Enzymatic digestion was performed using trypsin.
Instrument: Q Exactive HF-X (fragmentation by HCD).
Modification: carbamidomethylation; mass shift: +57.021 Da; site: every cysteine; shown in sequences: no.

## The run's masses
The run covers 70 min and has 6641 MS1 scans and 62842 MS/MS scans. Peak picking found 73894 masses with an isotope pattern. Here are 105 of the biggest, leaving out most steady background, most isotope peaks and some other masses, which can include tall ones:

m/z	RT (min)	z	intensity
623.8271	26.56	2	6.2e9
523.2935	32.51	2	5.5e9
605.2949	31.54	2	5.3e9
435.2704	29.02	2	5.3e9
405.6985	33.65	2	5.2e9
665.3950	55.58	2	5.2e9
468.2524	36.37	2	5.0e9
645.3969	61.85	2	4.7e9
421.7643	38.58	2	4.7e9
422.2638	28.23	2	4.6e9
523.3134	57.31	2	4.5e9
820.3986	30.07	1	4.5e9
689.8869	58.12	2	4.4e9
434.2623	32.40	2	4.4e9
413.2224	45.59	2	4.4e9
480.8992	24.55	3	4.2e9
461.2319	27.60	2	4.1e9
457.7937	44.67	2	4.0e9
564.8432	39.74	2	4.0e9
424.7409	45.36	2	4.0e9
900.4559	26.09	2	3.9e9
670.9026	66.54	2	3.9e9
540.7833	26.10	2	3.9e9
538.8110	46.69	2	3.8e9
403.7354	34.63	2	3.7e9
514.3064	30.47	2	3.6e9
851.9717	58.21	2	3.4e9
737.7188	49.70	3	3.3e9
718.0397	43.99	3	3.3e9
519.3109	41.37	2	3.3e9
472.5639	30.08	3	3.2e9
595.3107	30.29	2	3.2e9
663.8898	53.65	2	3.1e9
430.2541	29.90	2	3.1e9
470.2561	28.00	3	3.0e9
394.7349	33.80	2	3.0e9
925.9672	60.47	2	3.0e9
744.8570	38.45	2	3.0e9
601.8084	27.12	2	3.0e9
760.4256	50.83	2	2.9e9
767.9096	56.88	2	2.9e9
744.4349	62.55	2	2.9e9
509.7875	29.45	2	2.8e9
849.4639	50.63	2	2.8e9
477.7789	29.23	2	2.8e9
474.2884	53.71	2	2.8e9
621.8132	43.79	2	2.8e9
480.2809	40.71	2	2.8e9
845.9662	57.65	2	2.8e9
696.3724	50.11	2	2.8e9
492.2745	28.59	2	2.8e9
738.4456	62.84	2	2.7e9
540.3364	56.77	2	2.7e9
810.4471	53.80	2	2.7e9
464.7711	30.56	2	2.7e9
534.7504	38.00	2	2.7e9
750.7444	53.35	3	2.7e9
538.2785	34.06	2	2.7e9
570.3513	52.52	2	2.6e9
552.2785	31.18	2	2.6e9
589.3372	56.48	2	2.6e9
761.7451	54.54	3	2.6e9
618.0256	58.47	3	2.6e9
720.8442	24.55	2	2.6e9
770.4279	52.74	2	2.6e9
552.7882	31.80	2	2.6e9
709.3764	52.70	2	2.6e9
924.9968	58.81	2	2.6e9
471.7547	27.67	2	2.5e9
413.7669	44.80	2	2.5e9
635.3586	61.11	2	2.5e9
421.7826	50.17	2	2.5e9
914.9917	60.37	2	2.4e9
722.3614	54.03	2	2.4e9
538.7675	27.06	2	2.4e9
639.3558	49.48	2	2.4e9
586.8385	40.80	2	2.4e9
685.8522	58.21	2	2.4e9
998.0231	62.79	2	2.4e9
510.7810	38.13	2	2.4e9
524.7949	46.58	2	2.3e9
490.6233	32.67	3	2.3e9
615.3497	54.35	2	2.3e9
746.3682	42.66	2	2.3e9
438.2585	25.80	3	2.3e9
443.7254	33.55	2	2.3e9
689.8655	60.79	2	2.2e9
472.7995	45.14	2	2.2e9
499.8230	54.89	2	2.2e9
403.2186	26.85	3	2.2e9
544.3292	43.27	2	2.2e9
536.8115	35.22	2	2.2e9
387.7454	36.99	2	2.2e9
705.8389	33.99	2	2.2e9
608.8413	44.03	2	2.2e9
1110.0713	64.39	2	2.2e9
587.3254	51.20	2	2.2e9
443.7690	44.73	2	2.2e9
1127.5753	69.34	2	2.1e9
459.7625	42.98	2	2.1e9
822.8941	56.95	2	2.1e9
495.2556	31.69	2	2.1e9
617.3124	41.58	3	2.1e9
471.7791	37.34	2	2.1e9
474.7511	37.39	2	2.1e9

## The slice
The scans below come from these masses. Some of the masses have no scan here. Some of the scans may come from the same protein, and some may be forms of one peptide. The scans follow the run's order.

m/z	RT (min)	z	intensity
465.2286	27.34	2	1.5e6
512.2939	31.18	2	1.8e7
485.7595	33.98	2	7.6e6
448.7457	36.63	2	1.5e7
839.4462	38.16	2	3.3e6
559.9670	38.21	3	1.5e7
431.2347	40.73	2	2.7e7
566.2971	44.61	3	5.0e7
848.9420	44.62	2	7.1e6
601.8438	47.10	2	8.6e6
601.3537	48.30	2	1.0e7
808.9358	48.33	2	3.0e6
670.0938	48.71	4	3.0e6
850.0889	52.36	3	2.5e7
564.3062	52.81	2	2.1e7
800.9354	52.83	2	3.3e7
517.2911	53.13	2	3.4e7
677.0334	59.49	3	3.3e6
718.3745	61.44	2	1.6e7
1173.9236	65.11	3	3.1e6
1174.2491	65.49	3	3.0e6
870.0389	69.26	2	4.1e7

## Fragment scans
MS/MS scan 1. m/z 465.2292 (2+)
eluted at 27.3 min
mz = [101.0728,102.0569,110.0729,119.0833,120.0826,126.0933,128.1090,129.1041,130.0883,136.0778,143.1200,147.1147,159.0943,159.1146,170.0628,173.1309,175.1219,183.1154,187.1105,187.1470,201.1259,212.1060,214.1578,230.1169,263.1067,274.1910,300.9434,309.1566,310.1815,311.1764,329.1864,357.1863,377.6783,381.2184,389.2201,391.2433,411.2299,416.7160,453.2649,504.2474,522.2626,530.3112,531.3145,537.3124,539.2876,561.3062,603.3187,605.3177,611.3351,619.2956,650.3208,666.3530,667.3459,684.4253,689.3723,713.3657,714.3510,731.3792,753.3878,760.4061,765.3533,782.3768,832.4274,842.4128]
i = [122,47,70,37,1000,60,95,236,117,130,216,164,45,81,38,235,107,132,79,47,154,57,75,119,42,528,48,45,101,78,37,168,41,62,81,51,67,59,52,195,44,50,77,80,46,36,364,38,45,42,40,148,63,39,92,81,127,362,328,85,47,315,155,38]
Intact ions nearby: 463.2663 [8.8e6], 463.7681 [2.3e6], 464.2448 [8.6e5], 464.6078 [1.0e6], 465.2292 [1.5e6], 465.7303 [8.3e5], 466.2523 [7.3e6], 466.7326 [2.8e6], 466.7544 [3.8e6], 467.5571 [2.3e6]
Identified fragments:
147.1147,y1 +K
310.1815,y2 +Y
411.2299,y3 +T
539.2876,y4 +Q
667.3459,y5 +Q
782.3768,y6 +N[Deamidated]
263.1067,b2 +FN[Deamidated]
129.1041,y1-H2O
130.0883,y1-NH3
522.2626,y4-NH3
650.3208,y5-NH3
765.3533,y6-NH3
101.0728,immonium Q
120.0826,immonium F
136.0778,immonium Y
Peptide call: FN[Deamidated]QQTYK
Est. probability: 99%
Competing matches: none

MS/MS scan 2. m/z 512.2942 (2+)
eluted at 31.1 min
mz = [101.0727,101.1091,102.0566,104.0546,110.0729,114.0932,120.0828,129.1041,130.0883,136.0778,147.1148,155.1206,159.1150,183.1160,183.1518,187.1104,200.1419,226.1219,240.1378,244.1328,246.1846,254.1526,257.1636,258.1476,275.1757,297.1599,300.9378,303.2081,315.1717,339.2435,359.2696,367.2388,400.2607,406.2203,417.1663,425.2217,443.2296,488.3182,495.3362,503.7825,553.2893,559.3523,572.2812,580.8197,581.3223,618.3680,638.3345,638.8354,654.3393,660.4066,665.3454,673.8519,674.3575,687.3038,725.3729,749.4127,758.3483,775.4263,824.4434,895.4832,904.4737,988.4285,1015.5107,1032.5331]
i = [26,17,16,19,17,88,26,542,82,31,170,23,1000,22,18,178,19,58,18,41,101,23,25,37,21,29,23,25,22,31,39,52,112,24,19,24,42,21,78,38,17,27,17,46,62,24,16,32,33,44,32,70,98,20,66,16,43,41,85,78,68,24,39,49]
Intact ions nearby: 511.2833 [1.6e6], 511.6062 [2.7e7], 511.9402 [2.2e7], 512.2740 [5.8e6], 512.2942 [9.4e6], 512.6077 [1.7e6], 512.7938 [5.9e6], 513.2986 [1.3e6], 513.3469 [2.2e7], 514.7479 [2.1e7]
Identified fragments:
147.1148,y1 +K
275.1757,y2 +Q
406.2203,y3 +M
553.2893,y4 +F
654.3393,y5 +T
725.3729,y6 +A
824.4434,y7 +V
895.4832,y8 +A
200.1419,b2 +KA
618.3680,b6
749.4127,b7 +M
129.1041,y1-H2O
130.0883,y1-NH3
257.1636,y2-H2O
258.1476,y2-NH3
183.1160,b2-NH3
101.1091,a1
503.7825,precursor-NH3^2
101.0727,immonium Q
104.0546,immonium M
120.0828,immonium F
Peptide call: KAVATFMQK
Est. probability: 99%
Competing matches: none
Probably mixed in: SVADKQEDTAEIVK, 3+, precursor 511.61. Ions: b2 187.1104, y2 246.1846, y3 359.2696, y4 488.3182, y5 559.3523, y6 660.4066, y7 775.4263, y8 904.4737, y9 1032.5331

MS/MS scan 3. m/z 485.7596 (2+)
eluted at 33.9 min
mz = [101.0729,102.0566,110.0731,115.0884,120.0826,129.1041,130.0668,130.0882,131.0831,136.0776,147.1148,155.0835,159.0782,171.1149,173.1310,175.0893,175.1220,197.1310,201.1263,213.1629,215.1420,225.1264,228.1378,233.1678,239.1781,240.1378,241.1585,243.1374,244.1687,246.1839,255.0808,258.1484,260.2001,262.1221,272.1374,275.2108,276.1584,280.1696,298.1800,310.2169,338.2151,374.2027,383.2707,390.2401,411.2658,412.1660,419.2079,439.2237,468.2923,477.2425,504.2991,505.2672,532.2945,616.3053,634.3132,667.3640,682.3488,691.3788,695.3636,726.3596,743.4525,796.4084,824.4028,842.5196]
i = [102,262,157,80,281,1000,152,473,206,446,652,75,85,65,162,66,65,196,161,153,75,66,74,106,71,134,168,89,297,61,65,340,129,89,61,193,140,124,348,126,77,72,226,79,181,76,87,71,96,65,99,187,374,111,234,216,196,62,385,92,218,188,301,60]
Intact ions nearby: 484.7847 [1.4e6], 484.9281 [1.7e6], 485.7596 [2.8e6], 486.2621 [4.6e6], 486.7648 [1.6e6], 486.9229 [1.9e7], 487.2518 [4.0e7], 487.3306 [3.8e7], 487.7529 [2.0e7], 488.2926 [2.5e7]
Identified fragments:
147.1148,y1 +K
276.1584,y2 +E
439.2237,y3 +Y
272.1374,b2 +RD
419.2079,b3 +F
532.2945,b4 +L
695.3636,b5 +Y
824.4028,b6 +E
129.1041,y1-H2O
130.0882,y1-NH3
258.1484,y2-H2O
682.3488,y5-NH3
504.2991,a4
667.3640,a5
796.4084,a6
477.2425,precursor-NH3^2
102.0566,immonium E
120.0826,immonium F
136.0776,immonium Y
Peptide call: RDFLYEK
Est. probability: 98%
Competing matches: none

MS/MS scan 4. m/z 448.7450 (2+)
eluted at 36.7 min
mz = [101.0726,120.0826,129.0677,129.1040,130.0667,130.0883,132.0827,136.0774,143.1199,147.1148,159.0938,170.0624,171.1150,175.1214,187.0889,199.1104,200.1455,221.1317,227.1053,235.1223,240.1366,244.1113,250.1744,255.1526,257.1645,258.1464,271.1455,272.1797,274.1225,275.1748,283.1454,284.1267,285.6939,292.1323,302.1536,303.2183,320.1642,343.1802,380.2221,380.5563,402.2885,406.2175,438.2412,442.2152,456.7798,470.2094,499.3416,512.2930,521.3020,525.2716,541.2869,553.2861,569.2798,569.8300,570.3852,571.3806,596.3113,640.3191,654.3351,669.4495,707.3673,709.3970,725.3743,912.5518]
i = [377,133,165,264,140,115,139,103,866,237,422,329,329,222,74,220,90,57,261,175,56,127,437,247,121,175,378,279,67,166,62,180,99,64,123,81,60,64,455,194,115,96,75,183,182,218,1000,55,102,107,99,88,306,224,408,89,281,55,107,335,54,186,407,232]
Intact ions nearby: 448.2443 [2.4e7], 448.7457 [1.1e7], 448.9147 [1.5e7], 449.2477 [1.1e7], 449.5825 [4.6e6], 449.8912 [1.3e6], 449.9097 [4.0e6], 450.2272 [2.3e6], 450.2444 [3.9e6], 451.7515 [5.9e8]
Identified fragments:
147.1148,y1 +K
275.1748,y2 +Q
406.2175,y3 +M
553.2861,y4 +F
654.3351,y5 +T
725.3743,y6 +A
171.1150,b2 +AV
129.1040,y1-H2O
130.0883,y1-NH3
257.1645,y2-H2O
258.1464,y2-NH3
707.3673,y6-H2O
143.1199,a2
302.1536,internal ATF-H2O
320.1642,internal ATF
101.0726,immonium Q
120.0826,immonium F
Peptide call: AVATFMQK picked at isotope +1
Est. probability: 99%
Competing matches: none

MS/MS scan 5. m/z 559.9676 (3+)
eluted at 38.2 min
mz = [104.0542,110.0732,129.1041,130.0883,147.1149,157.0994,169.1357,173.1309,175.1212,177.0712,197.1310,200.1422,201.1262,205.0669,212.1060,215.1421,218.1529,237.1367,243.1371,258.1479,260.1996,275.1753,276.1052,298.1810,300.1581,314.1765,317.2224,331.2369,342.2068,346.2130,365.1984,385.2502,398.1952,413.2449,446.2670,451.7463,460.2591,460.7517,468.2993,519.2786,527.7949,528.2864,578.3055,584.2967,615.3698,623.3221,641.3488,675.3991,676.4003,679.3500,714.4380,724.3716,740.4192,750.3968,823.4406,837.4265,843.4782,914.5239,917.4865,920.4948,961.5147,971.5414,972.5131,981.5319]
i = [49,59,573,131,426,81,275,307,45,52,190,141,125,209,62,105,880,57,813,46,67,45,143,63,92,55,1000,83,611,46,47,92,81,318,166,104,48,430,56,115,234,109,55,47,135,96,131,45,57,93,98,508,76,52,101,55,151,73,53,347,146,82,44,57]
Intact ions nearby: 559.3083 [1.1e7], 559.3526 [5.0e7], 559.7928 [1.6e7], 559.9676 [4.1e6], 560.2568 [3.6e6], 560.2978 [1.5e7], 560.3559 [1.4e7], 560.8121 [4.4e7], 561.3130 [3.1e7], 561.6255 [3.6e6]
Identified fragments:
147.1149,y1 +K
275.1753,y2 +Q
346.2130,y3 +A
578.3055,y5 +TM
679.3500,y6 +T
750.3968,y7 +A
837.4265,y8 +S
519.2786,y10^2 +VT
237.1367,b2 +VH
365.1984,b3 +Q
641.3488,b5 +YL
740.4192,b6 +V
129.1041,y1-H2O
130.0883,y1-NH3
258.1479,y2-NH3
981.5319,b9-H2O
104.0542,immonium M
110.0732,immonium H
Peptide call: VHQYLVTSATTMAQK
Est. probability: 99%
Competing matches: none
Probably mixed in: M[Oxidation]GAEVFHALK, 2+, precursor 559.79. Ions: b2 205.0669, y2 260.1996, b3 276.1052, y3 331.2369, y4 468.2993, y5 615.3698, y6 714.4380, y7 843.4782, y8 914.5239, y9 971.5414

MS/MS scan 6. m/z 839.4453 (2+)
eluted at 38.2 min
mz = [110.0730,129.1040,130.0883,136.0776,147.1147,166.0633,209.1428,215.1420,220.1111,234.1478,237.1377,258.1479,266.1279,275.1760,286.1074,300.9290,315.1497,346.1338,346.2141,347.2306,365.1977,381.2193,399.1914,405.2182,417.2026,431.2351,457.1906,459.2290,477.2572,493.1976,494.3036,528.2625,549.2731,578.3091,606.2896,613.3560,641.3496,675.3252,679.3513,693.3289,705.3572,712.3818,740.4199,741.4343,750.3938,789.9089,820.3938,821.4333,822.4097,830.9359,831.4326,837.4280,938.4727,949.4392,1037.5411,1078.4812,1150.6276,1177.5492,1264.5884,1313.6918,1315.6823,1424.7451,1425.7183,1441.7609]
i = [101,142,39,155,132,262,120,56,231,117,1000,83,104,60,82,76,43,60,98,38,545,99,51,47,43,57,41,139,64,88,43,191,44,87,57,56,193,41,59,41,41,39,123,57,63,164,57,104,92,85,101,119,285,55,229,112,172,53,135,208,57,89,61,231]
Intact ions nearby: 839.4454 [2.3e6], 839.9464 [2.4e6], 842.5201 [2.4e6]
Same neutral mass as scan 5, at another charge and at about the same time. Recurring here: that scan's b6, y1, y2, y3, y5, y6, y7 and y8.
Identified fragments:
147.1147,y1 +K
275.1760,y2 +Q
346.2141,y3 +A
477.2572,y4 +M
578.3091,y5 +T
679.3513,y6 +T
750.3938,y7 +A
837.4280,y8 +S
938.4727,y9 +T
1037.5411,y10 +V
1150.6276,y11 +L
1313.6918,y12 +Y
1441.7609,y13 +Q
789.9089,y14^2 +H
237.1377,b2 +VH
365.1977,b3 +Q
528.2625,b4 +Y
641.3496,b5 +L
740.4199,b6 +V
129.1040,y1-H2O
130.0883,y1-NH3
258.1479,y2-NH3
820.3938,y8-NH3
712.3818,y13-H2O^2
209.1428,a2
613.3560,a5
830.9359,precursor-NH3^2
266.1279,internal HQ
405.2182,internal QYL
110.0730,immonium H
136.0776,immonium Y
831.4326,precursor-NH3^2+i
Peptide call: VHQYLVTSATTMAQK
Est. probability: 99%
Competing matches: none

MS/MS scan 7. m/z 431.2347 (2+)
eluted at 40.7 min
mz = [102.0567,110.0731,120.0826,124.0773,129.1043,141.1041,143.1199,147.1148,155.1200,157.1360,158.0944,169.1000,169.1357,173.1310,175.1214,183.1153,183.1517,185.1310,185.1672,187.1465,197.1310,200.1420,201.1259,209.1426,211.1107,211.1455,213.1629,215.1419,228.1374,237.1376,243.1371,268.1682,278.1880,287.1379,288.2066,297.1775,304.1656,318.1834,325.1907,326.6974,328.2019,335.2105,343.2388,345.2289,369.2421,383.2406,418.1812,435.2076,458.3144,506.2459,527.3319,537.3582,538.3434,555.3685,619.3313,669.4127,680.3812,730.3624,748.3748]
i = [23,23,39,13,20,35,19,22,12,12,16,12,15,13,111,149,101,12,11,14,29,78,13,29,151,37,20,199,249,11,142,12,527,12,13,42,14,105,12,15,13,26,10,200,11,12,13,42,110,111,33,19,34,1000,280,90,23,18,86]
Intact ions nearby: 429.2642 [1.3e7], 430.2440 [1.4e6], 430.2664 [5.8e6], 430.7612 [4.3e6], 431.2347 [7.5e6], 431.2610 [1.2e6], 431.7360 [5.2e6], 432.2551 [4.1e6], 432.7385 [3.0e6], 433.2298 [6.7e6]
Identified fragments:
175.1214,y1 +R
304.1656,y2 +E
435.2076,y3 +M
506.2459,y4 +A
619.3313,y5 +L
748.3748,y6 +E
243.1371,b2 +LE
158.0944,y1-NH3
287.1379,y2-NH3
418.1812,y3-NH3
730.3624,y6-H2O
215.1419,a2
102.0567,immonium E
Peptide call: LELAMER
Est. probability: 65%
Competing matches: LEIAMER (30%)

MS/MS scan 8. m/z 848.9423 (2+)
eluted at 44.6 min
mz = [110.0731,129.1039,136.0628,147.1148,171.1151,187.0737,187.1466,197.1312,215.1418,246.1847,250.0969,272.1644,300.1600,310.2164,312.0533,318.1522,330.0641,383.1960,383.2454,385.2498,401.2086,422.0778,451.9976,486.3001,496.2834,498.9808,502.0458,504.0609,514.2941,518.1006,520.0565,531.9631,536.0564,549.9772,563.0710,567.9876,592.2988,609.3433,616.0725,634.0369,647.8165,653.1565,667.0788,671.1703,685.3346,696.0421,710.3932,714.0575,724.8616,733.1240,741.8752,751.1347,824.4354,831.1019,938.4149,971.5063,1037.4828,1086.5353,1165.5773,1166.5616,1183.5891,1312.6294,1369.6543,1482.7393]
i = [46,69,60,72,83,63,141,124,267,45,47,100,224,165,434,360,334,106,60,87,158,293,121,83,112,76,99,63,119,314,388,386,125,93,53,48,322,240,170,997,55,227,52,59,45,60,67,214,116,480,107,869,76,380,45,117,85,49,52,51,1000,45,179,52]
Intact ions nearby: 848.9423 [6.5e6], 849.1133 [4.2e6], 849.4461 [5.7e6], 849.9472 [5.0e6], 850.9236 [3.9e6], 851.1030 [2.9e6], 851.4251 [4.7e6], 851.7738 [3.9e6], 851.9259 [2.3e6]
Identified fragments:
147.1148,y1 +K
246.1847,y2 +V
383.2454,y3 +H
609.3433,y5 +PE
710.3932,y6 +T
824.4354,y7 +N
971.5063,y8 +F
1086.5353,y9 +D
1183.5891,y10 +P
592.2988,y10^2
1312.6294,y11 +E
1369.6543,y12 +G
685.3346,y12^2
1482.7393,y13 +L
741.8752,y13^2
215.1418,b2 +LT
385.2498,b4 +LG
514.2941,b5 +E
129.1039,y1-H2O
1165.5773,y10-H2O
1166.5616,y10-NH3
647.8165,y11-H2O^2
197.1312,b2-H2O
310.2164,b3-H2O
496.2834,b5-H2O
187.1466,a2
486.3001,a5
272.1644,internal TLG
300.1600,internal LGE
401.2086,internal TLGE
110.0731,immonium H
Peptide call: LTLGEPDFNTPEHVK
Est. probability: 99%
Competing matches: none

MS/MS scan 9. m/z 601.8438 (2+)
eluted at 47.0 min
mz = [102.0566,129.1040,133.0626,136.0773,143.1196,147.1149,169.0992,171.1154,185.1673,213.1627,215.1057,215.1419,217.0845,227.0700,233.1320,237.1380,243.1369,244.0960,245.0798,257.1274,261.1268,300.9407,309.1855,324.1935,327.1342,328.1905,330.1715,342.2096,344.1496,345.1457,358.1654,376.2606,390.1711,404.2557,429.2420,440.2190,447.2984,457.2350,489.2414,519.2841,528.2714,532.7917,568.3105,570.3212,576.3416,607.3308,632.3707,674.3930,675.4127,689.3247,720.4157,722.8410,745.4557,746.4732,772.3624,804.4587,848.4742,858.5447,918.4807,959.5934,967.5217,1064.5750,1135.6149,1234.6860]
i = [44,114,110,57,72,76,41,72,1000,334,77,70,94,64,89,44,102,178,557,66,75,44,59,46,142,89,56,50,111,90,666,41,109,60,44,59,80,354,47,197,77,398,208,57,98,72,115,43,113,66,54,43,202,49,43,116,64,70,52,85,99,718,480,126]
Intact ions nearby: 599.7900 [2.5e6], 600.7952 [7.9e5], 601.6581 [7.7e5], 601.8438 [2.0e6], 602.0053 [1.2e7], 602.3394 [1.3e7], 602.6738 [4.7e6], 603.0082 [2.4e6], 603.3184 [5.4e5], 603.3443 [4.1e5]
Identified fragments:
147.1149,y1 +K
404.2557,y4 +GLS
519.2841,y5 +N[Deamidated]
632.3707,y6 +I
745.4557,y7 +L
858.5447,y8 +I
959.5934,y9 +T
244.0960,b2 +DQ
345.1457,b3 +T
129.1040,y1-H2O
227.0700,b2-NH3
327.1342,b3-H2O
440.2190,b4-H2O
Peptide call: DQTILIN[Deamidated]GLSK
Est. probability: 90%
Competing matches: none

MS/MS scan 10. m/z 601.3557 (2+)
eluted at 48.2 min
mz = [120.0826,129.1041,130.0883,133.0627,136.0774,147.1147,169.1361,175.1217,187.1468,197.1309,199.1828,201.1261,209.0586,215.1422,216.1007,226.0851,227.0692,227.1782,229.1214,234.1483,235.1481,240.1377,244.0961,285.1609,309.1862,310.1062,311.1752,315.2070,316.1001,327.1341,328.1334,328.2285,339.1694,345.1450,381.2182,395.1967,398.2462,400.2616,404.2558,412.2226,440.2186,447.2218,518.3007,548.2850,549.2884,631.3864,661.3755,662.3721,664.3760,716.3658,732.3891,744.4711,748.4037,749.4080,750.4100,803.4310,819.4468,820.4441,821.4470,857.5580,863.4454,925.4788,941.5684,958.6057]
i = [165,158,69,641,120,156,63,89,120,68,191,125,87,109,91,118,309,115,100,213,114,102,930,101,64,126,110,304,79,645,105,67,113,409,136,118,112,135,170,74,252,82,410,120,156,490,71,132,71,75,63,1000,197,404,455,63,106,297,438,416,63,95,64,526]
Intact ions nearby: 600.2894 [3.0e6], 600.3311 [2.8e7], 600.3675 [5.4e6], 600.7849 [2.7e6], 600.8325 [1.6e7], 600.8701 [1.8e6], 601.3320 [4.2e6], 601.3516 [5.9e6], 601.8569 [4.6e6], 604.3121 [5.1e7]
Relative to scan 9, the neutral mass is about 0.98 Da lighter. Shared peaks include scan 9's b2, b3, y1 and y4. Moved by the same mass: that scan's y5 to 518.3007, y6 to 631.3864, y7 to 744.4711, y8 to 857.5580, y9 to 958.6057.
Identified fragments:
147.1147,y1 +K
234.1483,y2 +S
404.2558,y4 +GL
518.3007,y5 +N
631.3864,y6 +I
744.4711,y7 +L
857.5580,y8 +I
958.6057,y9 +T
244.0961,b2 +DQ
345.1450,b3 +T
129.1041,y1-H2O
130.0883,y1-NH3
226.0851,b2-H2O
227.0692,b2-NH3
327.1341,b3-H2O
440.2186,b4-H2O
216.1007,a2
187.1468,internal TI-CO
197.1309,internal TI-H2O
199.1828,internal IL-CO
201.1261,internal LS
215.1422,internal TI
227.1782,internal IL
285.1609,internal ING
328.2285,internal TIL
398.2462,internal LING
Peptide call: DQTILINGLSK
Est. probability: 90%
Competing matches: none

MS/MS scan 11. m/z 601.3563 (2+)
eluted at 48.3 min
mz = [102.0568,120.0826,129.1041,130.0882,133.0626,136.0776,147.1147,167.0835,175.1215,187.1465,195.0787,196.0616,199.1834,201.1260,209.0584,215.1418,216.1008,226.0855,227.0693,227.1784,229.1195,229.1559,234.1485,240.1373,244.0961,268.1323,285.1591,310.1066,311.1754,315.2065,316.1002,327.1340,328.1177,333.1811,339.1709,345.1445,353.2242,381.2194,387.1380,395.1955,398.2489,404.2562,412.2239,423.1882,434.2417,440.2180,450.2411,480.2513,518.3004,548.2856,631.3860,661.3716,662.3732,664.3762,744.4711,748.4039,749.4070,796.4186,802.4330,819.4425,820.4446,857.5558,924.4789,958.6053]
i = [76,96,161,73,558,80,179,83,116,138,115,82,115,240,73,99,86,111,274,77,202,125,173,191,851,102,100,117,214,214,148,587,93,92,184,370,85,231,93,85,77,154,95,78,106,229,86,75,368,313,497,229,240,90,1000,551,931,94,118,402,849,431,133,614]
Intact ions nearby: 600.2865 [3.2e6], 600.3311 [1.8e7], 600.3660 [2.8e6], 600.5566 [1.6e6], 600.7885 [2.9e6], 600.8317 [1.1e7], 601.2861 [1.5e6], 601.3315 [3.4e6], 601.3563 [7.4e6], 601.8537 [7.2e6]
The same precursor as scan 10 and at about the same time. Recurring here: that scan's y1, y2, y4, y5, y6, y7, y8 and y9.
Identified fragments:
147.1147,y1 +K
234.1485,y2 +S
404.2562,y4 +GL
518.3004,y5 +N
631.3860,y6 +I
744.4711,y7 +L
857.5558,y8 +I
958.6053,y9 +T
244.0961,b2 +DQ
345.1445,b3 +T
129.1041,y1-H2O
130.0882,y1-NH3
226.0855,b2-H2O
227.0693,b2-NH3
327.1340,b3-H2O
328.1177,b3-NH3
440.2180,b4-H2O
216.1008,a2
187.1465,internal TI-CO
199.1834,internal IL-CO
201.1260,internal LS
215.1418,internal TI
227.1784,internal IL
285.1591,internal ING
Peptide call: DQTILINGLSK
Est. probability: 90%
Competing matches: none

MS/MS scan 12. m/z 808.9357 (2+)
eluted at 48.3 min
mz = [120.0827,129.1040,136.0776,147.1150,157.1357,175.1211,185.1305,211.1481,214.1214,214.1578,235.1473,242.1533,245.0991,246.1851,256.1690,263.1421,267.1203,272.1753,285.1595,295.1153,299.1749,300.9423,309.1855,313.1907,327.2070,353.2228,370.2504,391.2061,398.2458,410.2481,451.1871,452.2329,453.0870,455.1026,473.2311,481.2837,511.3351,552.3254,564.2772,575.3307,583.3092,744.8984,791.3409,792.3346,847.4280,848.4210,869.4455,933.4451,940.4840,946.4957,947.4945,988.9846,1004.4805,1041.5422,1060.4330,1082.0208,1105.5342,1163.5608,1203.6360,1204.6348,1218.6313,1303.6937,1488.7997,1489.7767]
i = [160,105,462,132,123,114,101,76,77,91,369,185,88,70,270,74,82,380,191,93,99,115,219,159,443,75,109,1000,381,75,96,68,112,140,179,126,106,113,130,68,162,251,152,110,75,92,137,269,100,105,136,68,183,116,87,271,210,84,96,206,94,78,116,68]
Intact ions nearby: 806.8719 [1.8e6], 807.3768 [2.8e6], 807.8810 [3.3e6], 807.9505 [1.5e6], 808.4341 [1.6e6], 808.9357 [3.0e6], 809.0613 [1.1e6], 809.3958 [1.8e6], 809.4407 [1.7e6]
Identified fragments:
147.1150,y1 +K
391.2061,y3 +PM[Oxidation]
575.3307,y5 +AL
933.4451,y9
1004.4805,y10 +A
1105.5342,y11 +T
1218.6313,y12 +L
256.1690,b3 +AAI
327.2070,b4 +A
398.2458,b5 +A
511.3351,b6 +L
1041.5422,b12
129.1040,y1-H2O
869.4455,y9-CH4SO
940.4840,y10-CH4SO
370.2504,a5
Peptide call: AAIAALTAGADDALPM[Oxidation]K picked at isotope +1
Est. probability: 99%
Competing matches: none

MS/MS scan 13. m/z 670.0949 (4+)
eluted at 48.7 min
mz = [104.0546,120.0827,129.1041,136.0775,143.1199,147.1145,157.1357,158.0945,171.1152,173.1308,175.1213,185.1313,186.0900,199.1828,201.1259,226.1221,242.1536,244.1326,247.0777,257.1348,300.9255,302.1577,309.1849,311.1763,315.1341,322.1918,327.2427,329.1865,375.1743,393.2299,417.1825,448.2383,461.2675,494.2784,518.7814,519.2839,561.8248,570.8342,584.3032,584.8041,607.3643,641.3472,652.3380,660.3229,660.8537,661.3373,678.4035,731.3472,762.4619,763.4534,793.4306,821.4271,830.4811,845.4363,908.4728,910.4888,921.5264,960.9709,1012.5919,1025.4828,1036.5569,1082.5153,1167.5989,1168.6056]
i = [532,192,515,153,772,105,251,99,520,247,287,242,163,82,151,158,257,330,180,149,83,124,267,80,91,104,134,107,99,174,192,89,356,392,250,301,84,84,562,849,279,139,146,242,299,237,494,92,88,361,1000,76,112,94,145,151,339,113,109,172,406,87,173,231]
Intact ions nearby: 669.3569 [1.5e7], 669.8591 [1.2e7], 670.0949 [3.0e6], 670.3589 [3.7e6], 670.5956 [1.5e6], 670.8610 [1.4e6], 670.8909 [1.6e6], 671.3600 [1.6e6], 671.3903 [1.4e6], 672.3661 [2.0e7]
Identified fragments:
147.1145,y1 +K
830.4811,y7
1025.4828,y18^2
185.1313,b2 +LA
242.1536,b3 +G
129.1041,y1-H2O
157.1357,a2
104.0546,immonium M
136.0775,immonium Y
Peptide call: LAGISAIENNDSHYTGMAGDLELRK picked at isotope +2
Est. probability: 60%
Competing matches: none

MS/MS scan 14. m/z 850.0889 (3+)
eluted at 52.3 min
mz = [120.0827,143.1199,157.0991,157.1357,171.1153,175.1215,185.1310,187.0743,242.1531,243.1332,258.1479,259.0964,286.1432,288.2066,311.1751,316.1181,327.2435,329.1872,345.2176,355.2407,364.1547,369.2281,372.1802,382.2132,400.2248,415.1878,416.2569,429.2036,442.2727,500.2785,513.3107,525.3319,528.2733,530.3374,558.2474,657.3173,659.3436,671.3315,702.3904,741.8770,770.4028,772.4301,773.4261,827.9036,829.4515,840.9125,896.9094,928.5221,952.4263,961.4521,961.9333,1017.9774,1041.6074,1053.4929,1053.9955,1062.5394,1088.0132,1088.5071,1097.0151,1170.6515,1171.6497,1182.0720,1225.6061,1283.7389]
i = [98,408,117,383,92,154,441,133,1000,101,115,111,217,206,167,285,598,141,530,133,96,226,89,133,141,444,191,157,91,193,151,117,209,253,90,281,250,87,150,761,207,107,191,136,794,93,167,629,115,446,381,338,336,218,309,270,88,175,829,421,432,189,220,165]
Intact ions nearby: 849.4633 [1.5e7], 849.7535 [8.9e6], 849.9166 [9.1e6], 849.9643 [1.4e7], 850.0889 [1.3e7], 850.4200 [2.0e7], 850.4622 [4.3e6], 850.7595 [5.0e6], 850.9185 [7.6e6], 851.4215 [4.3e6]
Identified fragments:
175.1215,y1 +R
288.2066,y2 +L
530.3374,y4 +LE
702.3904,y6 +GD
773.4261,y7 +A
1062.5394,y10 +TGM
1225.6061,y11 +Y
896.9094,y16^2
1017.9774,y18^2 +IE
1053.4929,y19^2 +A
1097.0151,y20^2 +S
1182.0720,y22^2 +GI
185.1310,b2 +LA
242.1531,b3 +G
355.2407,b4 +I
442.2727,b5 +S
513.3107,b6 +A
400.2248,y3-NH3
952.4263,y17-H2O^2
1088.0132,y20-H2O^2
1088.5071,y20-NH3^2
157.1357,a2
327.2435,a4
258.1479,internal GIS
286.1432,internal GDL
329.1872,internal AGIS
415.1878,internal GDLE
1053.9955,y19^2+i
Peptide call: LAGISAIENNDSHYTGMAGDLELR picked at isotope +1
Est. probability: 99%
Competing matches: none

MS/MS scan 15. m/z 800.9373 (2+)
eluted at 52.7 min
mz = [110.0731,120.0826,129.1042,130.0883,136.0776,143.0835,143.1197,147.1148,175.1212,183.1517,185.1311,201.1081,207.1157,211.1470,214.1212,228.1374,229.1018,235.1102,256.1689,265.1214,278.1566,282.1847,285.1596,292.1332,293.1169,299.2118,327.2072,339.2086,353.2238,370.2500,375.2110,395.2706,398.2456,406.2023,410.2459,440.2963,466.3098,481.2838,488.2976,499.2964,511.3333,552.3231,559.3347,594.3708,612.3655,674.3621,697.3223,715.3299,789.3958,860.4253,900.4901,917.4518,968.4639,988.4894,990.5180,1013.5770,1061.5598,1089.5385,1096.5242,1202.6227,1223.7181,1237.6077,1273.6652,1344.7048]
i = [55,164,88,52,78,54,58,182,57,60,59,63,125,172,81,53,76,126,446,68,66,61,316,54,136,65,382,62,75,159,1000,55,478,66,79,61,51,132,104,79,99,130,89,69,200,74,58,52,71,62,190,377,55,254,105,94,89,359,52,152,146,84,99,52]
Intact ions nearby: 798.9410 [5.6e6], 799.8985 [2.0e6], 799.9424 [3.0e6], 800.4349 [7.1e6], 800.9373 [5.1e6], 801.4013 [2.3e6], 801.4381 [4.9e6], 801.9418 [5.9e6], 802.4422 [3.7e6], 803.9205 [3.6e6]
Identified fragments:
147.1148,y1 +K
278.1566,y2 +M
375.2110,y3 +P
488.2976,y4 +L
559.3347,y5 +A
674.3621,y6 +D
789.3958,y7 +D
860.4253,y8 +A
917.4518,y9 +G
988.4894,y10 +A
1089.5385,y11 +T
1202.6227,y12 +L
1273.6652,y13 +A
1344.7048,y14 +A
143.0835,b2 +AA
256.1689,b3 +I
327.2072,b4 +A
398.2456,b5 +A
511.3333,b6 +L
129.1042,y1-H2O
130.0883,y1-NH3
594.3708,b7-H2O
299.2118,a4
370.2500,a5
183.1517,internal LP-CO
185.1311,internal AI
201.1081,internal PM-CO
211.1470,internal LP
229.1018,internal PM
282.1847,internal ALP
Peptide call: AAIAALTAGADDALPMK picked at isotope +1
Est. probability: 99%
Competing matches: none

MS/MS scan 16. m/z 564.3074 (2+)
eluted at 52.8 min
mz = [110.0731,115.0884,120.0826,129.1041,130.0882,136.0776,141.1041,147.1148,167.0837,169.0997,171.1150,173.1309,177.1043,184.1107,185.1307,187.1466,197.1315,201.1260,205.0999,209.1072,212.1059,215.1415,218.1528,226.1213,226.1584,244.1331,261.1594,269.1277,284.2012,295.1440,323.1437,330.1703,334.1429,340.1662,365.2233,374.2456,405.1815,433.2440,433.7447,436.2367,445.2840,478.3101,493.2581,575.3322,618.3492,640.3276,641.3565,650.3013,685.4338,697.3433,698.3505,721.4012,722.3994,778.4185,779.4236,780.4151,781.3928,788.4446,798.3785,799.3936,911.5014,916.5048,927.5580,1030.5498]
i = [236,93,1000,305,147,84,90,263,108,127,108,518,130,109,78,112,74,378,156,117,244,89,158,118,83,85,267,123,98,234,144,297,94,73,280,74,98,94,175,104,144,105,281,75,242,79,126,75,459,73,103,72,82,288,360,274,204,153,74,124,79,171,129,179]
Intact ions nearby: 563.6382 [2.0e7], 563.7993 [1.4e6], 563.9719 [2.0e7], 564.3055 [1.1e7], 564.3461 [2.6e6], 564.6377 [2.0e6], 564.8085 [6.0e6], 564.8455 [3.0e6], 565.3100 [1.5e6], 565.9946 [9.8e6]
Identified fragments:
147.1148,y1 +K
218.1528,y2 +A
365.2233,y3 +F
478.3101,y4 +I
788.4446,y6 +FY
916.5048,y8 +GA
1030.5498,y9 +N
212.1059,b2 +PN
269.1277,b3 +G
340.1662,b4 +A
650.3013,b6 +FY
129.1041,y1-H2O
130.0882,y1-NH3
201.1260,y2-NH3
184.1107,a2
120.0826,immonium F
136.0776,immonium Y
Peptide call: PNGAFYIFAK
Est. probability: 99%
Competing matches: none

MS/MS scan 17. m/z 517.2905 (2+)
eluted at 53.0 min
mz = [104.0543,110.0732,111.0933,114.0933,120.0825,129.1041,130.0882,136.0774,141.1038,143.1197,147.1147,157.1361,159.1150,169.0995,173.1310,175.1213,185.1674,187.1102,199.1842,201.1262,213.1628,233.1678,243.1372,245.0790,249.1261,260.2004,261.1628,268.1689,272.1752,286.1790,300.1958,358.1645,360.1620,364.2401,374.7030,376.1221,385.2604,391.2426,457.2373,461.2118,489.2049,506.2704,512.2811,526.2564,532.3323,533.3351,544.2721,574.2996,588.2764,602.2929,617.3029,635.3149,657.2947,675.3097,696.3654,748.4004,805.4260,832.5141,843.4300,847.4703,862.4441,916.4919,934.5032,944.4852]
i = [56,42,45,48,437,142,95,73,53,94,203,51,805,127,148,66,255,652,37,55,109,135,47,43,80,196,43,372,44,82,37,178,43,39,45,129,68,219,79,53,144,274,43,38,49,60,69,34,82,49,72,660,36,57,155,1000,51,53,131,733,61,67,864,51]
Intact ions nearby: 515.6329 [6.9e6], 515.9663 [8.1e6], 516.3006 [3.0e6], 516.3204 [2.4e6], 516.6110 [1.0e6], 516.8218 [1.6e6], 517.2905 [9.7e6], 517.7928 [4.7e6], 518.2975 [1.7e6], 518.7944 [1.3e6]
Identified fragments:
147.1147,y1 +K
260.2004,y2 +L
391.2426,y3 +M
506.2704,y4 +D
635.3149,y5 +E
748.4004,y6 +I
374.7030,y6^2
847.4703,y7 +V
934.5032,y8 +S
187.1102,b2 +VS
286.1790,b3 +V
129.1041,y1-H2O
130.0882,y1-NH3
617.3029,y5-H2O
916.4919,y8-H2O
169.0995,b2-H2O
268.1689,b3-H2O
159.1150,a2
185.1674,internal VI-CO
213.1628,internal VI
243.1372,internal IE
245.0790,internal ED
300.1958,internal SVI
358.1645,internal IED
360.1620,internal DML
376.1221,internal EDM
457.2373,internal VIED
489.2049,internal IEDM
104.0543,immonium M
Peptide call: VSVIEDMLK
Est. probability: 99%
Competing matches: none

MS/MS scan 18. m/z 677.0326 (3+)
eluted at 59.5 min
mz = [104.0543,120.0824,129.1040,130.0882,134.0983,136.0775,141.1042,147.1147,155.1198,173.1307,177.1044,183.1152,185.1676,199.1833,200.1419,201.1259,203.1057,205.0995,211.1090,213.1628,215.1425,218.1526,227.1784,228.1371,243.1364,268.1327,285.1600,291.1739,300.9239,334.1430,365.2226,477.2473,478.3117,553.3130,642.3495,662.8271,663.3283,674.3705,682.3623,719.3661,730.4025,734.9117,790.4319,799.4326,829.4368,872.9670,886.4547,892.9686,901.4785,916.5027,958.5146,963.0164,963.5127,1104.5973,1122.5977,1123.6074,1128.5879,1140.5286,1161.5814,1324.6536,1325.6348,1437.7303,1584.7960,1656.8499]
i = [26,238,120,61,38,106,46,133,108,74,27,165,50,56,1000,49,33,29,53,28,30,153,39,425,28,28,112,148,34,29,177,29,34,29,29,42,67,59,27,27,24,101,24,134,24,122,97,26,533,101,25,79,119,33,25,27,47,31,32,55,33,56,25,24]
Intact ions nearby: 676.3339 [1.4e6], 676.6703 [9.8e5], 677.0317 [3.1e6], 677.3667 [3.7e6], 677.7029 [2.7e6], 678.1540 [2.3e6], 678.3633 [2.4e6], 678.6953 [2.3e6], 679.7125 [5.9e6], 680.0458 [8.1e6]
Against scan 16, this peptide measures about 901.48 Da heavier. Shared peaks include that scan's y1, y2, y3, y4 and y8.
Identified fragments:
147.1147,y1 +K
218.1526,y2 +A
365.2226,y3 +F
183.1152,y3^2
478.3117,y4 +I
916.5027,y8
1128.5879,y10 +PN[Deamidated]
734.9117,y13^2 +IAR
799.4326,y14^2 +E
872.9670,y15^2 +F
901.4785,y16^2 +G
228.1371,b2 +NL
285.1600,b3 +G
129.1040,y1-H2O
130.0882,y1-NH3
201.1259,y2-NH3
790.4319,y14-H2O^2
892.9686,y16-NH3^2
211.1090,b2-NH3
268.1327,b3-NH3
200.1419,a2
177.1044,internal GF-CO
205.0995,internal GF
215.1425,internal EI-CO
243.1364,internal EI
334.1430,internal GFE
120.0824,immonium F
136.0775,immonium Y
Peptide call: NLGFEIARPN[Deamidated]GAFYIFAK
Est. probability: 95%
Competing matches: none

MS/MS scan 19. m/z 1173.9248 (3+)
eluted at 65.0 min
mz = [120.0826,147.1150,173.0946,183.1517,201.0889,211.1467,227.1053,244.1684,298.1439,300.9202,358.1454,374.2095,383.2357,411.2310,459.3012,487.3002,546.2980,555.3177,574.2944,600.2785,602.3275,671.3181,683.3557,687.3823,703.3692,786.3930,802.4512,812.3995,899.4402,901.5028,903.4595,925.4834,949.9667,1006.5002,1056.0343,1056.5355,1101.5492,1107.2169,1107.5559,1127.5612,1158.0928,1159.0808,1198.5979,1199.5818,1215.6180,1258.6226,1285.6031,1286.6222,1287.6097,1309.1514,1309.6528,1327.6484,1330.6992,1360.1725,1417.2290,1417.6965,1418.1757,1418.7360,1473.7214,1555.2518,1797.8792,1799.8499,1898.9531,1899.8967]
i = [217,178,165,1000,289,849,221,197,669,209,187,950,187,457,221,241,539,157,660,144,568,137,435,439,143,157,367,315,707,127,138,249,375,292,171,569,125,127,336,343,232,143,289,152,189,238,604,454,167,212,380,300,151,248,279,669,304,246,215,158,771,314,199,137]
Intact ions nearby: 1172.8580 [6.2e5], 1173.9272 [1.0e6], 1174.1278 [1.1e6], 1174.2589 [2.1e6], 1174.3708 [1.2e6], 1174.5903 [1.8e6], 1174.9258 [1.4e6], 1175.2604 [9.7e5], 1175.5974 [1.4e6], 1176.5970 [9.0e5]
Identified fragments:
147.1150,y1 +K
546.2980,y5
683.3557,y6 +H
812.3995,y7 +E
925.4834,y8 +L
1056.5355,y9 +M
1127.5612,y10 +A
1198.5979,y11 +A
1327.6484,y12 +E
786.3930,y14^2 +MI
1797.8792,y16 +PE
899.4402,y16^2
1898.9531,y17 +T
949.9667,y17^2
1006.5002,y18^2 +L
1056.0343,y19^2 +V
1158.0928,y21^2 +GF
1258.6226,y23^2 +SN
1309.1514,y24^2 +T
1473.7214,y27^2 +IDT
1555.2518,y28^2 +Y
201.0889,b2 +AE
298.1439,b3 +P
411.2310,b4 +I
574.2944,b5 +Y
687.3823,b6 +I
903.4595,b8 +DT
1309.6528,y12-H2O
173.0946,a2
383.2357,a4
183.1517,internal PI-CO
211.1467,internal PI
227.1053,internal EP
358.1454,internal PEM
374.2095,internal PIY
487.3002,internal PIYI
600.2785,internal PEMIE
602.3275,internal PIYID
671.3181,internal PEMIEA
120.0826,immonium F
Peptide call: AEPIYIDTTSNGFVLTPEMIEAAMLEHGDQVK
Est. probability: 99%
Competing matches: none

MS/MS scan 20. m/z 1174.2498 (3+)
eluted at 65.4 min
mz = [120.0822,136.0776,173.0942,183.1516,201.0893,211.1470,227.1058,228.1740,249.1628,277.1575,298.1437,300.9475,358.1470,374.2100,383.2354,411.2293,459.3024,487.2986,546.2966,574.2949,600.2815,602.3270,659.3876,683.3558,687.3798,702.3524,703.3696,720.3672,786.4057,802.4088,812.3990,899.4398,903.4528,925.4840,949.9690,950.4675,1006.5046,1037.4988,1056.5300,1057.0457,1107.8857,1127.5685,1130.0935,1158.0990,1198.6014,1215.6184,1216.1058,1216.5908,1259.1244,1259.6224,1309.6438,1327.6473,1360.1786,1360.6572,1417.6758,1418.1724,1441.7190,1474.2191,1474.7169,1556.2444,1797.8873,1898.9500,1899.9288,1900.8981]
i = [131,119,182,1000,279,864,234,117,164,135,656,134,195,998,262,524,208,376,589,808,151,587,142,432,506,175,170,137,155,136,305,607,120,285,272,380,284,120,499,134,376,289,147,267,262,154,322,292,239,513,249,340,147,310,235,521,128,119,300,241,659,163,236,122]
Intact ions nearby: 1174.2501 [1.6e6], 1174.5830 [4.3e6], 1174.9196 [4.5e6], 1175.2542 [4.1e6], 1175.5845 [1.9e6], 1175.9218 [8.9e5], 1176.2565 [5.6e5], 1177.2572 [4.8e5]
Against scan 19, the neutral mass is about 0.97 Da heavier. The peaks in common include scan 19's y10, y11, y12, y16, y16^2, y17^2, y18^2 and y21^2. Shifted by that mass, divided by the ion's charge: that scan's y23^2 to 1259.1244, y24^2 to 1309.6438, y27^2 to 1474.2191.
Identified fragments:
546.2966,y5
683.3558,y6 +H
812.3990,y7 +E
925.4840,y8 +L
1056.5300,y9 +M
1127.5685,y10 +A
1198.6014,y11 +A
1327.6473,y12 +E
1797.8873,y16
899.4398,y16^2
949.9690,y17^2 +T
1006.5046,y18^2 +L
1158.0990,y21^2 +GFV
1259.1244,y23^2 +SN[Deamidated]
1309.6438,y24^2 +T
1360.1786,y25^2 +T
1417.6758,y26^2 +D
1474.2191,y27^2 +I
201.0893,b2 +AE
298.1437,b3 +P
411.2293,b4 +I
574.2949,b5 +Y
687.3798,b6 +I
802.4088,b7 +D
903.4528,b8 +T
228.1740,y2-H2O
173.0942,a2
383.2354,a4
659.3876,a6
183.1516,internal PI-CO
211.1470,internal PI
227.1058,internal EP
249.1628,internal IY-CO
277.1575,internal IY
358.1470,internal PEM
374.2100,internal PIY
487.2986,internal PIYI
600.2815,internal PEMIE
602.3270,internal PIYID
120.0822,immonium F
136.0776,immonium Y
950.4675,y17^2+i
1259.6224,y23^2+i
1418.1724,y26^2+i
1474.7169,y27^2+i
Peptide call: AEPIYIDTTSN[Deamidated]GFVLTPEMIEAAMLEHGDQVK
Est. probability: 98%
Competing matches: none

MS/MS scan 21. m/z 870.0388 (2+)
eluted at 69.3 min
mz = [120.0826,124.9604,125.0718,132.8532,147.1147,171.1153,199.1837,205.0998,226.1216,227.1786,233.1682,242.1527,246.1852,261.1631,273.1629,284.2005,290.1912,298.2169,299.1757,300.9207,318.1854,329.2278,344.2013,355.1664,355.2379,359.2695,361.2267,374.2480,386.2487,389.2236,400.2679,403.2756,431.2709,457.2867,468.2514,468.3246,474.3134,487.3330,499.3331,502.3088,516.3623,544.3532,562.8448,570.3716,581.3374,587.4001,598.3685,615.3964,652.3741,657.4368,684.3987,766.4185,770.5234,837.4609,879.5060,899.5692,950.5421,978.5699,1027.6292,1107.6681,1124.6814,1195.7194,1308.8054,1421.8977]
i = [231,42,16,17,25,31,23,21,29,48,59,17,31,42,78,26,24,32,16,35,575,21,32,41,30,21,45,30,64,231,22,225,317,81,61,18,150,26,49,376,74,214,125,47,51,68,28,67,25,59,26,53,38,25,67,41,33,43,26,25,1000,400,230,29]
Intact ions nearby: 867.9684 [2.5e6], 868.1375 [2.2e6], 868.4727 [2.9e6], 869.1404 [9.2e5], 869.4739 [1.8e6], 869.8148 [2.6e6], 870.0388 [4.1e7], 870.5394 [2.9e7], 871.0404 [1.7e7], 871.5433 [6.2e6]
Identified fragments:
147.1147,y1 +K
246.1852,y2 +V
359.2695,y3 +I
487.3330,y4 +Q
657.4368,y6 +IG
770.5234,y7 +L
899.5692,y8 +E
1027.6292,y9 +Q
1124.6814,y10 +P
562.8448,y10^2
598.3685,y11^2 +A
1308.8054,y12 +L
1421.8977,y13 +I
171.1153,b2 +IG
318.1854,b3 +F
431.2709,b4 +I
544.3532,b5 +L
615.3964,b6 +A
1195.7194,b11
290.1912,a3
403.2756,a4
516.3623,a5
587.4001,a6
199.1837,internal IL-CO
205.0998,internal GF
226.1216,internal PQ
227.1786,internal IL
233.1682,internal FI-CO
242.1527,internal QI
261.1631,internal FI
284.2005,internal LIG
298.2169,internal ILA
299.1757,internal IGQ
355.1664,internal PQE
374.2480,internal FIL
468.2514,internal PQEL
581.3374,internal PQELI
120.0826,immonium F
Peptide call: IGFILAPQELIGQIVK
Est. probability: 99%
Competing matches: none

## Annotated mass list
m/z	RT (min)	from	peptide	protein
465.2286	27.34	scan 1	FN[Deamidated]QQTYK	Aminotransferase (A0AAW9K0T9)
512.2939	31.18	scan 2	KAVATFMQK	Aminotransferase (A0AAW9K0T9)
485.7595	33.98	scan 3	RDFLYEK	Aminotransferase (A0AAW9K0T9)
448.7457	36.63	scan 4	AVATFMQK picked at isotope +1	Aminotransferase (A0AAW9K0T9)
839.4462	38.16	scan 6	VHQYLVTSATTMAQK	Aminotransferase (A0AAW9K0T9)
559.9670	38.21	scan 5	VHQYLVTSATTMAQK	Aminotransferase (A0AAW9K0T9)
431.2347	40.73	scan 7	LELAMER (I or L uncertain)	Aminotransferase (A0AAW9K0T9)
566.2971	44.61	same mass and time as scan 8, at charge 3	LTLGEPDFNTPEHVK	Aminotransferase (A0AAW9K0T9)
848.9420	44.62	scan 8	LTLGEPDFNTPEHVK	Aminotransferase (A0AAW9K0T9)
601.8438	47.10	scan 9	DQTILIN[Deamidated]GLSK	Aminotransferase (A0AAW9K0T9)
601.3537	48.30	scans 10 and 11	DQTILINGLSK	Aminotransferase (A0AAW9K0T9)
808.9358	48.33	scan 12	AAIAALTAGADDALPM[Oxidation]K picked at isotope +1	Aminotransferase (A0AAW9K0T9)
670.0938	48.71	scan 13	LAGISAIENNDSHYTGMAGDLELRK picked at isotope +2 (uncertain)	Aminotransferase (A0AAW9K0T9), if the peptide is right
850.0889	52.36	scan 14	LAGISAIENNDSHYTGMAGDLELR picked at isotope +1	Aminotransferase (A0AAW9K0T9)
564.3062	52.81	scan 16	PNGAFYIFAK	Aminotransferase (A0AAW9K0T9)
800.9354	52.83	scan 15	AAIAALTAGADDALPMK picked at isotope +1	Aminotransferase (A0AAW9K0T9)
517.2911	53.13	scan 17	VSVIEDMLK	Aminotransferase (A0AAW9K0T9)
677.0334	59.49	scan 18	NLGFEIARPN[Deamidated]GAFYIFAK	Aminotransferase (A0AAW9K0T9)
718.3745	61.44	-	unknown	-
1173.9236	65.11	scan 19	AEPIYIDTTSNGFVLTPEMIEAAMLEHGDQVK	Aminotransferase (A0AAW9K0T9)
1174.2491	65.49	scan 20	AEPIYIDTTSN[Deamidated]GFVLTPEMIEAAMLEHGDQVK	Aminotransferase (A0AAW9K0T9)
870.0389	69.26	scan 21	IGFILAPQELIGQIVK	Aminotransferase (A0AAW9K0T9)

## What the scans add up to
- Scans 1, 2, 3, 4, 5, 6, 7, 8, 9, 10, 11, 12, 14, 15, 16, 17, 18, 19, 20 and 21: 15 peptides of Aminotransferase (RAK27_07415, A0AAW9K0T9). These scans cover residues 8-14, 27-83, 138-169, 227-237, 246-293, 300-306, 309-326 and 375-381 of its 393 residues. Scan 13 may belong here too.